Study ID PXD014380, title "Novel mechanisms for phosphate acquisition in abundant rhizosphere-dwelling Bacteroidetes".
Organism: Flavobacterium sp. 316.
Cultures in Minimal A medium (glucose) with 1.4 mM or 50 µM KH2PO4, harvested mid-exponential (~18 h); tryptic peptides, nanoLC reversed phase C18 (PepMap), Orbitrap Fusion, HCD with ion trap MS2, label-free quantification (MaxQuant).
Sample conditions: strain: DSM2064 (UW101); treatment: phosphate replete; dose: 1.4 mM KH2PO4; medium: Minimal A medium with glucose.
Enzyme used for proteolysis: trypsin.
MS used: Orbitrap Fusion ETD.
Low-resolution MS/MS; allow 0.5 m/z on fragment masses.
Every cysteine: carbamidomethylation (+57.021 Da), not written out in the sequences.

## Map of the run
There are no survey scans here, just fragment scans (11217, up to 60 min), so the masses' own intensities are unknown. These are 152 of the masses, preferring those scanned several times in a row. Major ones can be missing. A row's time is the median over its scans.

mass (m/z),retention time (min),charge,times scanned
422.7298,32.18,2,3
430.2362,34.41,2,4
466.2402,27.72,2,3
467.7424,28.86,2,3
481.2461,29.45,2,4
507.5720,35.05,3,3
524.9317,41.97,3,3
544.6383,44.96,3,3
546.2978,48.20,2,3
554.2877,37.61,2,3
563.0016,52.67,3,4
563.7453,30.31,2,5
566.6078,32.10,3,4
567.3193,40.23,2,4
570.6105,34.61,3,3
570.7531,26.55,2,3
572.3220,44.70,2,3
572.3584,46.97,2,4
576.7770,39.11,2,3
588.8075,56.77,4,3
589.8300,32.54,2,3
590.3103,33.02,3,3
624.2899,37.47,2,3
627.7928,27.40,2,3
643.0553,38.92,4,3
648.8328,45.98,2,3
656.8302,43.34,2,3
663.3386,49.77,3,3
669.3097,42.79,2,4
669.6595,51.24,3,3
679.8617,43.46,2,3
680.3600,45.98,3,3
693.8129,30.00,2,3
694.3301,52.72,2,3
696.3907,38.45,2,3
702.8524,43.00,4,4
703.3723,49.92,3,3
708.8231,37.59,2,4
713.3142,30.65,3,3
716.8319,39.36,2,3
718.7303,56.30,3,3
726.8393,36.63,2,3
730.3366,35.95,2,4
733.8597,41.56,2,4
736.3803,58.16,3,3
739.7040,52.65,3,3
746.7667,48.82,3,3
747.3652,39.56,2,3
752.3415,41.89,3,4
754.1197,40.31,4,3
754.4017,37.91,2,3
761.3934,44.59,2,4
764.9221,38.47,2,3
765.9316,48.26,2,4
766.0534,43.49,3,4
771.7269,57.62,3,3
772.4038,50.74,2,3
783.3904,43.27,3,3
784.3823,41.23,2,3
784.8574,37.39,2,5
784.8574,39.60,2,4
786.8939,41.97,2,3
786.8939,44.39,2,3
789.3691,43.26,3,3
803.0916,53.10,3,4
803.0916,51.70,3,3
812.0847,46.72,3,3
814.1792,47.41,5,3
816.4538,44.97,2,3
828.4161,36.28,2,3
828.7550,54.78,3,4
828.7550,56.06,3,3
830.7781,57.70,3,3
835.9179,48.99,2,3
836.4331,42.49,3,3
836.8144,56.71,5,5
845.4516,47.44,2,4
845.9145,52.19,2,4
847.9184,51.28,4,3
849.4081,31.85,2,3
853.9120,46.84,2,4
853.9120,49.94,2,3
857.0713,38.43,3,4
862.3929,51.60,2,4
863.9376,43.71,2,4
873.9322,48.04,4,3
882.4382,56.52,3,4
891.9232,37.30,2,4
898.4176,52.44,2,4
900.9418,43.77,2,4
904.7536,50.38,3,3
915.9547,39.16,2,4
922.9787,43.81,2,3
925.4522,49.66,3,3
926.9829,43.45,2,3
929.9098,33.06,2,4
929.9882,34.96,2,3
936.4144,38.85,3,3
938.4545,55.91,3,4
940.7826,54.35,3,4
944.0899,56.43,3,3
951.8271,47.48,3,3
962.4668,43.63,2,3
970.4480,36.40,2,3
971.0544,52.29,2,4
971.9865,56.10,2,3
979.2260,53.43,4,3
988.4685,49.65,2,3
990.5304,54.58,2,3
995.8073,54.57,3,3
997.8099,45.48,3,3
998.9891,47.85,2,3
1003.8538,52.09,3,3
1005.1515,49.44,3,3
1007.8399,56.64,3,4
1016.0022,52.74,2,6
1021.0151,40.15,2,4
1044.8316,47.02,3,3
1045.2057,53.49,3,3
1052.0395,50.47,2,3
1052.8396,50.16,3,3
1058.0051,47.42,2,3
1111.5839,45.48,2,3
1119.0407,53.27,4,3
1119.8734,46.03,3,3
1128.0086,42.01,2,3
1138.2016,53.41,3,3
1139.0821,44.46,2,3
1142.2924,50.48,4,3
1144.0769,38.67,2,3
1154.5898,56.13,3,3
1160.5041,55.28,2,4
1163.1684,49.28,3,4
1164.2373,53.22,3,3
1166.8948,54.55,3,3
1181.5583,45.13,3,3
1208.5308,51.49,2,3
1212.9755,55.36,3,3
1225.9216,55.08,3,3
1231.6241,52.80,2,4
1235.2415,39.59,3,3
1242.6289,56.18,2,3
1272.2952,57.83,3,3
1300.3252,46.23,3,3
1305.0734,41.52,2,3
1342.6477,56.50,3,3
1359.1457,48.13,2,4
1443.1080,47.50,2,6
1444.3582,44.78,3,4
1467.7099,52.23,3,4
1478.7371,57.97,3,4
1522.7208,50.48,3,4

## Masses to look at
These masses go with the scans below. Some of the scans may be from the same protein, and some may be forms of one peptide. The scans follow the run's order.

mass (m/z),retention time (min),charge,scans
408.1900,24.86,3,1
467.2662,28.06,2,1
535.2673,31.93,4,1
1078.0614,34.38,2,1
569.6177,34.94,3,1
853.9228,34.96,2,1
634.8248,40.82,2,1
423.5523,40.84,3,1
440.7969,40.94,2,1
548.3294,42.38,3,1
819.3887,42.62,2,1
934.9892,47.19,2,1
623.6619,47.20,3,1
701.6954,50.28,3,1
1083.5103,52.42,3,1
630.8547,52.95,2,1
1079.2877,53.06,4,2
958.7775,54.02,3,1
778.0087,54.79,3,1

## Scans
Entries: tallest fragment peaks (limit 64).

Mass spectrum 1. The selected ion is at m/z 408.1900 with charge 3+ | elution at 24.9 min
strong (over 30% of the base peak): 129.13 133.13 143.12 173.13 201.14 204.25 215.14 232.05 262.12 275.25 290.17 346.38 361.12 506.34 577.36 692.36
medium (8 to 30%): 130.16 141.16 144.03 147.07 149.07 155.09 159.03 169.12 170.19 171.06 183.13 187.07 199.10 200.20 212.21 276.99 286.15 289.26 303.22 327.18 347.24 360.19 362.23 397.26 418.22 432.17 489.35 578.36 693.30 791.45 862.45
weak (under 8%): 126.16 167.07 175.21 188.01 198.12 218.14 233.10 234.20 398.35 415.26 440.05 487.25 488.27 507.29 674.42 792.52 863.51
Rank 1: ACEAVDACAKK
Confidence: 0.99
Not ruled out: none found
From: 2,3-bisphosphoglycerate-independent phosphoglycerate mutase (gpmI, A0ABY0M3L5, Flavobacterium anhuiense)
Peak annotations:
147.07: y1 +K
275.25: y2 +K
346.38: y3 +A
506.34: y4 +C
577.36: y5 +A
289.26: y5^2
692.36: y6 +D
791.45: y7 +V
862.45: y8 +A
232.05: b2 +AC
361.12: b3 +E
432.17: b4 +A
129.13: y1-18
488.27: y4-18
674.42: y6-18
487.25: y9-18^2
204.25: a2
362.23: b3 isotope
507.29: y4 isotope
578.36: y5 isotope
693.30: y6 isotope
792.52: y7 isotope
863.51: y8 isotope

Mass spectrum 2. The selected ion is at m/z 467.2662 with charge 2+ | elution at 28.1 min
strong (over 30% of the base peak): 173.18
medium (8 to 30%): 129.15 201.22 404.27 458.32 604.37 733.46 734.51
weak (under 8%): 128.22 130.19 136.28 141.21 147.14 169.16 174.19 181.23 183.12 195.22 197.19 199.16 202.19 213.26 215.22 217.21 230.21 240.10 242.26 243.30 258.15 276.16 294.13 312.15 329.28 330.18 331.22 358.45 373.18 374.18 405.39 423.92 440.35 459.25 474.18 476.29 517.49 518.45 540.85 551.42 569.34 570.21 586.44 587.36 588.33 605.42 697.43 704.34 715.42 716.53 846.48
Rank 1: SLESLKEK
Confidence: 0.98
Not ruled out: none found
From: Chemotaxis protein MotB (motB, A0A1G5FXW6, Flavobacterium anhuiense)
Peak annotations:
147.14: y1 +K
276.16: y2 +E
404.27: y3 +K
517.49: y4 +L
604.37: y5 +S
733.46: y6 +E
201.22: b2 +SL
330.18: b3 +E
129.15: y1-18
258.15: y2-18
587.36: y5-17
715.42: y6-18
312.15: b3-18
173.18: a2
458.32: prec-18^2
405.39: y3 isotope
518.45: y4 isotope
588.33: y5-17 isotope
605.42: y5 isotope
716.53: y6-18 isotope
734.51: y6 isotope

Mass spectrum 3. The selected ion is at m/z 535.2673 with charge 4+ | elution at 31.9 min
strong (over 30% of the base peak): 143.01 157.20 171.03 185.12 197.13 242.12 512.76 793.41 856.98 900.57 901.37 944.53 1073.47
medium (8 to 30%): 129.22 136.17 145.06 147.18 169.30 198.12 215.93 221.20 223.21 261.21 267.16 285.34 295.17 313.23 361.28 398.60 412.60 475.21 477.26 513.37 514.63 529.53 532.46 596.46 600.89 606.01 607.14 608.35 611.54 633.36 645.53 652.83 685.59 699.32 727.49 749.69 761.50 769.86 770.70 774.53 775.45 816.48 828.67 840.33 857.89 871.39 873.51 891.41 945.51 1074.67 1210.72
Rank 1: AAVPSGASTGEHEAVELRDGGK
Confidence: 0.99
Not ruled out: none found
From: Enolase (eno, A0A1G5J9T9, Flavobacterium anhuiense)
Peak annotations:
147.18: y1 +K
261.21: y3 +GG
532.46: y5 +RD
645.53: y6 +L
774.53: y7 +E
873.51: y8 +V
944.53: y9 +A
1073.47: y10 +E
1210.72: y11 +H
606.01: y11^2
699.32: y13^2 +GE
749.69: y14^2 +T
828.67: y16^2 +AS
856.98: y17^2 +G
900.57: y18^2 +S
600.89: y18^3
143.01: b2 +AA
242.12: b3 +V
633.36: b14^2 or y19^3
1074.67: y10 isotope

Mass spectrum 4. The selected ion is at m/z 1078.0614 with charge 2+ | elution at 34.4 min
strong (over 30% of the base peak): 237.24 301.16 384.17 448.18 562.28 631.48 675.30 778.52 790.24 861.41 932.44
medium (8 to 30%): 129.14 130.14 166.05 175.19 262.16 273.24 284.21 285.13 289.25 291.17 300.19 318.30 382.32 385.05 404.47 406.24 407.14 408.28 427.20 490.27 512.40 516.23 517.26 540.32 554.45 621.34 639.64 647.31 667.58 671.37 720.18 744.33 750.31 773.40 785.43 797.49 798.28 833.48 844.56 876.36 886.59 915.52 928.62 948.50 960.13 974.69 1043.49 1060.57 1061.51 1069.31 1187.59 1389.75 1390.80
Rank 1: VHFLGLVSDGGVHSHTSHLR
Confidence: 0.99
Not ruled out: none found
From: 2,3-bisphosphoglycerate-independent phosphoglycerate mutase (gpmI, A0ABY0M3L5, Flavobacterium anhuiense)
Peak annotations:
175.19: y1 +R
512.40: y4 +SHL
750.31: y6 +HT
974.69: y8 +HS
1187.59: y11 +GGV
1389.75: y13 +SD
886.59: y17^2
960.13: y18^2 +F
237.24: b2 +VH
384.17: b3 +F
554.45: b5 +LG
667.58: b6 +L
1069.31: prec-18^2
385.05: b3 isotope

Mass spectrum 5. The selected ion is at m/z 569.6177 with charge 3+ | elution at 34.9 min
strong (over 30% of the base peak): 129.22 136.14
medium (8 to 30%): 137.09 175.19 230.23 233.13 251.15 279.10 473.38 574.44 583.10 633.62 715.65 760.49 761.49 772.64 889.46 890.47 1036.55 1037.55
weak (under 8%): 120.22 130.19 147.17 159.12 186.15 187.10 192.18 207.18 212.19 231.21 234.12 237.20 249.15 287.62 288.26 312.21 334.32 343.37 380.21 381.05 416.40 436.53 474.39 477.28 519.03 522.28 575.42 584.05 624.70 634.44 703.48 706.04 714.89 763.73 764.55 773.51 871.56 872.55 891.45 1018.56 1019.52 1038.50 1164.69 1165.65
Rank 1: YDYTKFEGETGKIR
Confidence: 0.99
Not ruled out: none found
From: Enolase (eno, A0A1G5J9T9, Flavobacterium anhuiense)
Peak annotations:
175.19: y1 +R
288.26: y2 +I
416.40: y3 +K
473.38: y4 +G
237.20: y4^2
574.44: y5 +T
703.48: y6 +E
760.49: y7 +G
889.46: y8 +E
1036.55: y9 +F
519.03: y9^2
1164.69: y10 +K
583.10: y10^2
633.62: y11^2 +T
714.89: y12^2 +Y
772.64: y13^2 +D
279.10: b2 +YD
871.56: y8-18
1018.56: y9-18
1019.52: y9-17
251.15: a2
120.22: imm F
136.14: imm Y
575.42: y5 isotope
761.49: y7 isotope
872.55: y8-18 isotope
890.47: y8 isotope
1037.55: y9 isotope
1165.65: y10 isotope

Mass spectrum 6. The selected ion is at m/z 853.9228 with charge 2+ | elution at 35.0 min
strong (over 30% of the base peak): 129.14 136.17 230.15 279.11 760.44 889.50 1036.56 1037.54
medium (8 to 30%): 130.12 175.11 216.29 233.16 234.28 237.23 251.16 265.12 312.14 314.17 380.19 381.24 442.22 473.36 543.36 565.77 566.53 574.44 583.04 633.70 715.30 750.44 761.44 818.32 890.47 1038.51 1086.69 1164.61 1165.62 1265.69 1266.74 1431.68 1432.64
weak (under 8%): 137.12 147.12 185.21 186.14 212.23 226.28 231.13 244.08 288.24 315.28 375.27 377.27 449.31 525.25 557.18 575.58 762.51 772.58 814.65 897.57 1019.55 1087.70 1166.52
Same neutral mass as scan 5, in a different charge state and at about the same time. Recurring here: that scan's y5, y7, y8, y9, y10, y10^2, y11^2 and y13^2.
Rank 1: YDYTKFEGETGKIR
Confidence: 0.99
Not ruled out: none found
From: Enolase (eno, A0A1G5J9T9, Flavobacterium anhuiense)
Peak annotations:
175.11: y1 +R
288.24: y2 +I
473.36: y4 +GK
574.44: y5 +T
760.44: y7 +GE
889.50: y8 +E
1036.56: y9 +F
1164.61: y10 +K
583.04: y10^2
1265.69: y11 +T
633.70: y11^2
772.58: y13^2 +DY
279.11: b2 +YD
442.22: b3 +Y
543.36: b4 +T
818.32: b6 +KF
1019.55: y9-17
525.25: b4-18
251.16: a2
575.58: y5 isotope
761.44: y7 isotope
890.47: y8 isotope
1037.54: y9 isotope
1165.62: y10 isotope
1266.74: y11 isotope

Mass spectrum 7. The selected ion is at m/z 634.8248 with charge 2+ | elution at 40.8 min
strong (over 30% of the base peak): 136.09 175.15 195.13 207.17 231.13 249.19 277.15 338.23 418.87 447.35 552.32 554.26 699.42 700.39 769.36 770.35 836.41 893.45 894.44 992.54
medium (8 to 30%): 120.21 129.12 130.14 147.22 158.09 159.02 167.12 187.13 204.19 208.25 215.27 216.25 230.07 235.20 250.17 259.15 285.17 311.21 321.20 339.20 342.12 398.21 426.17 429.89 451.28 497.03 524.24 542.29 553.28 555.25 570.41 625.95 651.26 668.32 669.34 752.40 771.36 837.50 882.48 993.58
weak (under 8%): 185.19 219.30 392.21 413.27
Rank 1: EFVGHFTLYR
Confidence: 0.99
Not ruled out: none found
From: Gliding motility-associated C-terminal domain-containing protein (BB050_01628, A0AAC9CZ22, Flavobacterium anhuiense)
Peak annotations:
175.15: y1 +R
338.23: y2 +Y
451.28: y3 +L
552.32: y4 +T
699.42: y5 +F
836.41: y6 +H
418.87: y6^2
893.45: y7 +G
447.35: y7^2
992.54: y8 +V
497.03: y8^2
277.15: b2 +EF
158.09: y1-17
321.20: y2-17
259.15: b2-18
249.19: a2
542.29: a5
570.41: y9^2 or b5
625.95: prec-18^2
120.21: imm F
136.09: imm Y
553.28: y4 isotope
700.39: y5 isotope
837.50: y6 isotope
894.44: y7 isotope
993.58: y8 isotope

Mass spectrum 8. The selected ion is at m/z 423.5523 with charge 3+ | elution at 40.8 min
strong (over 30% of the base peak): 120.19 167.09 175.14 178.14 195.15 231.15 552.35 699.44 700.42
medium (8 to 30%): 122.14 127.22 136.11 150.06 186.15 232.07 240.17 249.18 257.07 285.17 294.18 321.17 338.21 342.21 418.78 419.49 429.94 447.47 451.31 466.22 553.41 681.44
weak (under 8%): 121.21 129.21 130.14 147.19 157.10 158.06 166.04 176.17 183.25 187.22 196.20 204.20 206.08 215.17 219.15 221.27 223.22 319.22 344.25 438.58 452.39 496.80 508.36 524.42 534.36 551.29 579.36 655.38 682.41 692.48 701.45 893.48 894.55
Same neutral mass as scan 7, at another charge and at about the same time. The peaks in common include that scan's y2, y3, y4, y5, y6^2, y7, y7^2 and y8^2.
Rank 1: EFVGHFTLYR
Confidence: 0.99
Not ruled out: none found
From: Gliding motility-associated C-terminal domain-containing protein (BB050_01628, A0AAC9CZ22, Flavobacterium anhuiense)
Peak annotations:
175.14: y1 +R
338.21: y2 +Y
451.31: y3 +L
552.35: y4 +T
699.44: y5 +F
418.78: y6^2 +H
893.48: y7 +G
447.47: y7^2
496.80: y8^2 +V
466.22: b8^2
157.10: y1-18
321.17: y2-17
534.36: y4-18
681.44: y5-18
249.18: a2
120.19: imm F
136.11: imm Y
452.39: y3 isotope
553.41: y4 isotope
700.42: y5 isotope
894.55: y7 isotope

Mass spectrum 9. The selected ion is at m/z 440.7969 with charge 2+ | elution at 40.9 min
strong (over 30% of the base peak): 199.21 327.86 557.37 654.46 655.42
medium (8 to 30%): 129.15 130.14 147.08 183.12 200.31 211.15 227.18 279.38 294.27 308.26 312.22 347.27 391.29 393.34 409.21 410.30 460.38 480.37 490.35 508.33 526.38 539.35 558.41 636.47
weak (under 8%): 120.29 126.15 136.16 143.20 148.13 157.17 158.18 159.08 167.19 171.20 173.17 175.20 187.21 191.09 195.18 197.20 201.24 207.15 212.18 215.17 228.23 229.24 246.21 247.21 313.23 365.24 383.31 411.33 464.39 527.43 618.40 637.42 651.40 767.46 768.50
Rank 1: ILPPLTVK
Confidence: 0.99
Not ruled out: none found
From: Aminotransferase (NU08_2004, A0A444W0C3, Flavobacterium anhuiense)
Peak annotations:
147.08: y1 +K
246.21: y2 +V
347.27: y3 +T
460.38: y4 +L
557.37: y5 +P
279.38: y5^2
654.46: y6 +P
327.86: y6^2
227.18: b2 +IL
129.15: y1-18
539.35: y5-18
636.47: y6-18
199.21: a2
393.34: a4
558.41: y5 isotope
655.42: y6 isotope

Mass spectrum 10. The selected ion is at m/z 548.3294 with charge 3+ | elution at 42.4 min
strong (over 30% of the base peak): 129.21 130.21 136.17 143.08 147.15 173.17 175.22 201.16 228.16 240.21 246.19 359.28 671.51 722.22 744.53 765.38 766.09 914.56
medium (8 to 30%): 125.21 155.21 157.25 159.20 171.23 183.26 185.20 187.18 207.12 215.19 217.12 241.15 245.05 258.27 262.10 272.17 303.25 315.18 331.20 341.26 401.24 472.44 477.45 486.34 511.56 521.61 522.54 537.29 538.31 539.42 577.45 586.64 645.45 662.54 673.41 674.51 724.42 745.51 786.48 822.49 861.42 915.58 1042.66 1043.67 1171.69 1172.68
Rank 1: LSTGIEKGIANSILVK
Confidence: 0.99
Not ruled out: none found
From: Enolase (eno, A0A1G5J9T9, Flavobacterium anhuiense)
Peak annotations:
147.15: y1 +K
246.19: y2 +V
359.28: y3 +L
472.44: y4 +I
673.41: y6 +NS
744.53: y7 +A
914.56: y9 +GI
1042.66: y10 +K
671.51: y13^2 +GIE
722.22: y14^2 +T
765.38: y15^2 +S
201.16: b2 +LS
786.48: b8
129.21: y1-18
228.16: y2-18
662.54: y13-18^2
173.17: a2
331.20: a4
341.26: b4-18 or y3-18
577.45: b12-18^2 or y11-18^2
586.64: y11^2 or b12^2
1171.69: y11 or b12
745.51: y7 isotope
915.58: y9 isotope
1043.67: y10 isotope

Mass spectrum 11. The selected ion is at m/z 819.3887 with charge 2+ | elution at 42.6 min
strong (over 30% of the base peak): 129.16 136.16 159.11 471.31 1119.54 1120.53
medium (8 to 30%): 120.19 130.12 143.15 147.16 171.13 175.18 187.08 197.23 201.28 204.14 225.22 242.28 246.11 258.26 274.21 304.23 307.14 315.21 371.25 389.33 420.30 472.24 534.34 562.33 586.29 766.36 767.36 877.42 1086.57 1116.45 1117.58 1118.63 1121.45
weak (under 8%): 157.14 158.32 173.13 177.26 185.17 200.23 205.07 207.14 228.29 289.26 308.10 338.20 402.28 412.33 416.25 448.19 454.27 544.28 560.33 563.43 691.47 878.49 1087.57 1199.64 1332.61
Rank 1: IKFEEM(+15.99)YFNLCK
Confidence: 0.99
Not ruled out: none found
From: T9SS C-terminal target domain-containing protein (NU08_0578, A0A444W292, Flavobacterium anhuiense)
Peak annotations:
147.16: y1 +K
307.14: y2 +C
420.30: y3 +L
534.34: y4 +N
1120.53: y8
242.28: b2 +IK
389.33: b3 +F
129.16: y1-18
289.26: y2-18
402.28: y3-18
225.22: b2-17
371.25: b3-18
1086.57: b8-18
120.19: imm F
136.16: imm Y
1121.45: y8 isotope

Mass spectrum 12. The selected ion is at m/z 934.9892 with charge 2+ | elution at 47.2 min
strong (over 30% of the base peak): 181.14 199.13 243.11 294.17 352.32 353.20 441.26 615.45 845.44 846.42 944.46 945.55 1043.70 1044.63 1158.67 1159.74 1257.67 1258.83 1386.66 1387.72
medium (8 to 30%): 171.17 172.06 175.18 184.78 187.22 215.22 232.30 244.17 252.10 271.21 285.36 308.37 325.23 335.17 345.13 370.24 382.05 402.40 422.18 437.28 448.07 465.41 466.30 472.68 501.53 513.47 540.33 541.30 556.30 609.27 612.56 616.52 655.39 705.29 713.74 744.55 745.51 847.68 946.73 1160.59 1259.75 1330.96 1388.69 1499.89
Rank 1: GNPTIEVDVVTENGVLGR
Confidence: 0.99
Not ruled out: none found
From: Enolase (eno, A0A1G5J9T9, Flavobacterium anhuiense)
Peak annotations:
175.18: y1 +R
232.30: y2 +G
345.13: y3 +L
501.53: y5 +GV
615.45: y6 +N
744.55: y7 +E
845.44: y8 +T
944.46: y9 +V
472.68: y9^2
1043.70: y10 +V
1158.67: y11 +D
1257.67: y12 +V
1386.66: y13 +E
1499.89: y14 +I
370.24: b4
513.47: y10-18^2
252.10: b3-17
465.41: b5-18
616.52: y6 isotope
945.55: y9 isotope
1159.74: y11 isotope

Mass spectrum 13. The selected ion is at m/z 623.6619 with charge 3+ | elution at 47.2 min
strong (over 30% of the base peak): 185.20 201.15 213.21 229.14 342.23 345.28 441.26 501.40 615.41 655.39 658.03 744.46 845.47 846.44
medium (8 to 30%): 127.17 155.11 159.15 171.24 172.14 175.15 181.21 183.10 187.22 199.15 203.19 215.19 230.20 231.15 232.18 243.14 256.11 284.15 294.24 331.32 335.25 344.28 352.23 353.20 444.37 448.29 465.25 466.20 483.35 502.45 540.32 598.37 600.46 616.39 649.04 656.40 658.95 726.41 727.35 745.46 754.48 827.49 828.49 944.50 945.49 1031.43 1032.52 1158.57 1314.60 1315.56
The same neutral mass as scan 12, in a different charge state and at about the same time. Recurring here: scan 12's y2, y3, y5, y6, y7, y8, y9 and y11.
Rank 1: GNPTIEVDVVTENGVLGR
Confidence: 0.99
Not ruled out: none found
From: Enolase (eno, A0A1G5J9T9, Flavobacterium anhuiense)
Peak annotations:
175.15: y1 +R
232.18: y2 +G
345.28: y3 +L
444.37: y4 +V
501.40: y5 +G
615.41: y6 +N
744.46: y7 +E
845.47: y8 +T
944.50: y9 +V
1158.57: y11 +DV
172.14: b2 +GN
483.35: b5 +PTI
215.19: y2-17
598.37: y6-17
726.41: y7-18
827.49: y8-18
828.49: y8-17
155.11: b2-17
352.23: b4-18
353.20: b4-17
465.25: b5-18
342.23: a4
502.45: y5 isotope
616.39: y6 isotope
745.46: y7 isotope
846.44: y8 isotope
945.49: y9 isotope

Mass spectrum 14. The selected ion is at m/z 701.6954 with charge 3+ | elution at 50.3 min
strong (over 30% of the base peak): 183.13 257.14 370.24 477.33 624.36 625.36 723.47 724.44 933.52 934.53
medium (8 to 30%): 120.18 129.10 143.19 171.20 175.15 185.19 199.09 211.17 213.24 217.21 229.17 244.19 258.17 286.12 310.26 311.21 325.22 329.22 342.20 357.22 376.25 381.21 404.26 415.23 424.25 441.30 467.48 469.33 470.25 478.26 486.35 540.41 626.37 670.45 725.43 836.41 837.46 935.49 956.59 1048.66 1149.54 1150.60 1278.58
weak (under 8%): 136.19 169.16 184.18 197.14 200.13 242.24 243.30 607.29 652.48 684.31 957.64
Rank 1: GAQLVADGLETDPIVFTSNR
Confidence: 0.99
Not ruled out: none found
From: T9SS C-terminal target domain-containing protein (NU08_0578, A0A444W292, Flavobacterium anhuiense)
Peak annotations:
175.15: y1 +R
376.25: y3 +SN
477.33: y4 +T
624.36: y5 +F
723.47: y6 +V
836.41: y7 +I
933.52: y8 +P
467.48: y8^2
1048.66: y9 +D
1149.54: y10 +T
1278.58: y11 +E
129.10: b2 +GA
257.14: b3 +Q
370.24: b4 +L
469.33: b5 +V
540.41: b6 +A
607.29: y5-17
229.17: a3
342.20: a4
441.30: a5
684.31: a8
120.18: imm F
470.25: b5 isotope
478.26: y4 isotope
625.36: y5 isotope
724.44: y6 isotope
837.46: y7 isotope
934.53: y8 isotope
1150.60: y10 isotope

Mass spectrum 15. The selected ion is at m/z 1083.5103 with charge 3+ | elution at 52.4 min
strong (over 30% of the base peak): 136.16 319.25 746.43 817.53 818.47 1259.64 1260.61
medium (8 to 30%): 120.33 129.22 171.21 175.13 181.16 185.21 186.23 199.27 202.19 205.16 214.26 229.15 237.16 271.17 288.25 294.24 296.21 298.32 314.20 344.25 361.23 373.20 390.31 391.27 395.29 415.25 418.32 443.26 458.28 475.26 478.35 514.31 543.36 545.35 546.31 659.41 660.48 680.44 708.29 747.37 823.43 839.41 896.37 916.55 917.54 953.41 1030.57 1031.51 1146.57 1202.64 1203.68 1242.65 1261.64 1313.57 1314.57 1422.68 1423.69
Rank 1: FGNVGSYNLDLDPTMTTYGGDNVASNSGILR
Confidence: 0.99
Not ruled out: none found
From: T9SS C-terminal target domain-containing protein (NU08_0578, A0A444W292, Flavobacterium anhuiense)
Peak annotations:
175.13: y1 +R
288.25: y2 +L
458.28: y4 +GI
545.35: y5 +S
659.41: y6 +N
746.43: y7 +S
817.53: y8 +A
916.55: y9 +V
1030.57: y10 +N
1202.64: y12 +GD
1259.64: y13 +G
1422.68: y14 +Y
205.16: b2 +FG
319.25: b3 +N
418.32: b4 +V
475.26: b5 +G
839.41: b8 +SYN
271.17: y2-17
1242.65: y13-17
708.29: b7-17
136.16: imm Y
546.31: y5 isotope
747.37: y7 isotope
818.47: y8 isotope
917.54: y9 isotope
1203.68: y12 isotope
1260.61: y13 isotope
1423.69: y14 isotope

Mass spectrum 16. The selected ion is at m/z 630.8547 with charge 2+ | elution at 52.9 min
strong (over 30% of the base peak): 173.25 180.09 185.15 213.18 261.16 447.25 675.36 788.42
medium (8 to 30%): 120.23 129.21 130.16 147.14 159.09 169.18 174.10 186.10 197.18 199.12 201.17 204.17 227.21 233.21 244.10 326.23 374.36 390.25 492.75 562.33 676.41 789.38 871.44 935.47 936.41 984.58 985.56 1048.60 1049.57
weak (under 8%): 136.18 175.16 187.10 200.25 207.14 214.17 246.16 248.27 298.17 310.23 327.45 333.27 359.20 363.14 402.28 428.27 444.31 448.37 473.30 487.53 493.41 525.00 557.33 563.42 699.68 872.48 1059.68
Rank 1: VILM(+15.99)ILDGWGK
Confidence: 0.99
Not ruled out: none found
From: 2,3-bisphosphoglycerate-independent phosphoglycerate mutase (gpmI, A0ABY0M3L5, Flavobacterium anhuiense)
Peak annotations:
147.14: y1 +K
204.17: y2 +G
390.25: y3 +W
447.25: y4 +G
562.33: y5 +D
675.36: y6 +L
788.42: y7 +I
935.47: y8 +M(+15.99)
1048.60: y9 +L
525.00: y9^2
213.18: b2 +VI
326.23: b3 +L
473.30: b4 +M(+15.99)
871.44: b8
129.21: y1-18
185.15: a2
298.17: a3
159.09: imm W
448.37: y4 isotope
563.42: y5 isotope
676.41: y6 isotope
789.38: y7 isotope
872.48: b8 isotope
936.41: y8 isotope
1049.57: y9 isotope

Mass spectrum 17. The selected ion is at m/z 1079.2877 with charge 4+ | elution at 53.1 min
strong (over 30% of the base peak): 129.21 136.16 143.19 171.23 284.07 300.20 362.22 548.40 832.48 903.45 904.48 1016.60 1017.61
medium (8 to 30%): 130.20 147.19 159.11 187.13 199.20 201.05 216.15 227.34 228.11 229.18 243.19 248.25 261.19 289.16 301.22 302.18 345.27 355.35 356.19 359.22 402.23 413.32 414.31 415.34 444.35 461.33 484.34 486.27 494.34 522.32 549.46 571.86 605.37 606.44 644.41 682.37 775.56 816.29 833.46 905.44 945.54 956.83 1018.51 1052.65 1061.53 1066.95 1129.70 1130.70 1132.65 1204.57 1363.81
Rank 1: GIMGYTNWLNNWTE(+14.02)FKPNKVDYGEANQILAGNISVNTK
Confidence: 0.10
Not ruled out: GIMGYTNWLNNWTEFKPNKVD(+14.02)YGEANQILAGNISVNTK, probability 0.10; GIMGYTNWLNNWTEFK(+14.02)PNKVDYGEANQILAGNISVNTK, probability 0.05; GIMGYTNWLNNWTEFKPNK(+14.02)VDYGEANQILAGNISVNTK, probability 0.05; another sequence or form, probability 0.70
From: T9SS C-terminal target domain-containing protein (NU08_0578, A0A444W292, Flavobacterium anhuiense), if the peptide is right
Peak annotations under the best match:
147.19: y1 +K
248.25: y2 +T
362.22: y3 +N
461.33: y4 +V
548.40: y5 +S
775.56: y7 +NI
832.48: y8 +G
903.45: y9 +A
1016.60: y10 +L
1129.70: y11 +I
171.23: b2 +GI
359.22: b4 +MG
522.32: b5 +Y
1204.57: b20^2
129.21: y1-18
644.41: y6-17
605.37: b6-18
143.19: a2
136.16: imm Y
159.11: imm W
549.46: y5 isotope
833.46: y8 isotope
904.48: y9 isotope
1017.61: y10 isotope
1130.70: y11 isotope

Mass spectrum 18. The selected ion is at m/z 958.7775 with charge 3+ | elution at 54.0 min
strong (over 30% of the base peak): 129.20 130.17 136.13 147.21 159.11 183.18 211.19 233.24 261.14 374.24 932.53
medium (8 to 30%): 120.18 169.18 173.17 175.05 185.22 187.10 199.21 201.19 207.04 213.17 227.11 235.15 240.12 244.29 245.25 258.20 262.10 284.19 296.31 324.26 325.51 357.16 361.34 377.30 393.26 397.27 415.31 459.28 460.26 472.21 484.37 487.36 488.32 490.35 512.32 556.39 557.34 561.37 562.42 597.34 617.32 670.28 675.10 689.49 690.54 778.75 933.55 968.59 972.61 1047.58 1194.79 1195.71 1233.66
Rank 1: YPIISIEDGMYEDDWDGWKALTEK
Confidence: 0.99
Not ruled out: none found
From: Enolase (eno, A0A1G5J9T9, Flavobacterium anhuiense)
Peak annotations:
147.21: y1 +K
377.30: y3 +TE
490.35: y4 +L
561.37: y5 +A
689.49: y6 +K
932.53: y8 +GW
1047.58: y9 +D
1233.66: y10 +W
675.10: y11^2 +D
972.61: y16^2
1194.79: y20^2
261.14: b2 +YP
374.24: b3 +I
487.36: b4 +I
129.20: y1-18
258.20: y2-18
556.39: b5-18
233.24: a2
136.13: imm Y
159.11: imm W
562.42: y5 isotope
690.54: y6 isotope
933.55: y8 isotope

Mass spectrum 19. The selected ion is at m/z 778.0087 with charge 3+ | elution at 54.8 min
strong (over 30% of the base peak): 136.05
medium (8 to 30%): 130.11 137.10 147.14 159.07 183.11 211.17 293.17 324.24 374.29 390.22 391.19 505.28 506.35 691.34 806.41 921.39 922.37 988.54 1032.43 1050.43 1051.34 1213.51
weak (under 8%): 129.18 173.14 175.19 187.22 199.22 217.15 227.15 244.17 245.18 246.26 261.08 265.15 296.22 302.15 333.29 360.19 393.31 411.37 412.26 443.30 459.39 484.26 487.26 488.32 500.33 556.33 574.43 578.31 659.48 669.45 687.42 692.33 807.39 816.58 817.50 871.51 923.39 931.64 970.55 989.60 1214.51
Against scan 18, this peptide measures about 542.31 Da lighter. The peaks in common include scan 18's b2, b3 and y1. Shifted by that mass: scan 18's y8 to 390.22 (y3 here), y9 to 505.28 (y4 here), y10 to 691.34 (y5 here).
Rank 1: YPIISIEDGMYEDDWDGWK
Confidence: 0.99
Not ruled out: none found
From: Enolase (eno, A0A1G5J9T9, Flavobacterium anhuiense)
Peak annotations:
147.14: y1 +K
333.29: y2 +W
390.22: y3 +G
505.28: y4 +D
691.34: y5 +W
806.41: y6 +D
921.39: y7 +D
1050.43: y8 +E
1213.51: y9 +Y
261.08: b2 +YP
374.29: b3 +I
574.43: b5 +IS
687.42: b6 +I
816.58: b7 +E
931.64: b8 +D
988.54: b9 +G
129.18: y1-18
130.11: y1-17
1032.43: y8-18
556.33: b5-18
669.45: b6-18
970.55: b9-18
659.48: a6
136.05: imm Y
159.07: imm W
391.19: y3 isotope
922.37: y7 isotope
989.60: b9 isotope
1051.34: y8 isotope
1214.51: y9 isotope

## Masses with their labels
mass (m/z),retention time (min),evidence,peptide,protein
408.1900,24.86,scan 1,ACEAVDACAKK,gpmI
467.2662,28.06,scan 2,SLESLKEK,motB
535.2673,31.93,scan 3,AAVPSGASTGEHEAVELRDGGK,eno
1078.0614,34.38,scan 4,VHFLGLVSDGGVHSHTSHLR,gpmI
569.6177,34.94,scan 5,YDYTKFEGETGKIR,eno
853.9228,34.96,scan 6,YDYTKFEGETGKIR,eno
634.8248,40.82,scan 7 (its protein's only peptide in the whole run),EFVGHFTLYR,Gliding motility-associated C-terminal domain-containing protein (A0AAC9CZ22) (rests on one peptide)
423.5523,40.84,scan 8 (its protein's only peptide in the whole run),EFVGHFTLYR,Gliding motility-associated C-terminal domain-containing protein (A0AAC9CZ22) (rests on one peptide)
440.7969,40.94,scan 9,ILPPLTVK,Aminotransferase (A0A444W0C3)
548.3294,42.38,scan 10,LSTGIEKGIANSILVK,eno
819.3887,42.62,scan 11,IKFEEM(+15.99)YFNLCK,T9SS C-terminal target domain-containing protein (A0A444W292)
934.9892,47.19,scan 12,GNPTIEVDVVTENGVLGR,eno
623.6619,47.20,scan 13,GNPTIEVDVVTENGVLGR,eno
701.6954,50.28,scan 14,GAQLVADGLETDPIVFTSNR,T9SS C-terminal target domain-containing protein (A0A444W292)
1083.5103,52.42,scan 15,FGNVGSYNLDLDPTMTTYGGDNVASNSGILR,T9SS C-terminal target domain-containing protein (A0A444W292)
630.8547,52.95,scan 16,VILM(+15.99)ILDGWGK,gpmI
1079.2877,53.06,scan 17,GIMGYTNWLNNWTE(+14.02)FKPNKVDYGEANQILAGNISVNTK (only a guess),"T9SS C-terminal target domain-containing protein (A0A444W292), if the peptide is right"
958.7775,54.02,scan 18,YPIISIEDGMYEDDWDGWKALTEK,eno
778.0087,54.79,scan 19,YPIISIEDGMYEDDWDGWK,eno

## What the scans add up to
- Scans 1, 4 and 16: 3 peptides of 2,3-bisphosphoglycerate-independent phosphoglycerate mutase (gpmI, A0ABY0M3L5, Flavobacterium anhuiense). These scans cover residues 5-15, 110-129 and 413-423 of its 505 residues.
- Scans 3, 5, 6, 10, 12, 13, 18 and 19: 6 peptides of Enolase (eno, A0A1G5J9T9, Flavobacterium anhuiense). These scans cover residues 17-56, 254-267, 283-306 and 326-341 of its 430 residues.
- Scans 11, 14 and 15: 3 peptides of T9SS C-terminal target domain-containing protein (NU08_0578, A0A444W292, Flavobacterium anhuiense). These scans cover residues 105-124, 146-176 and 358-369 of its 430 residues. Scan 17 may belong here too.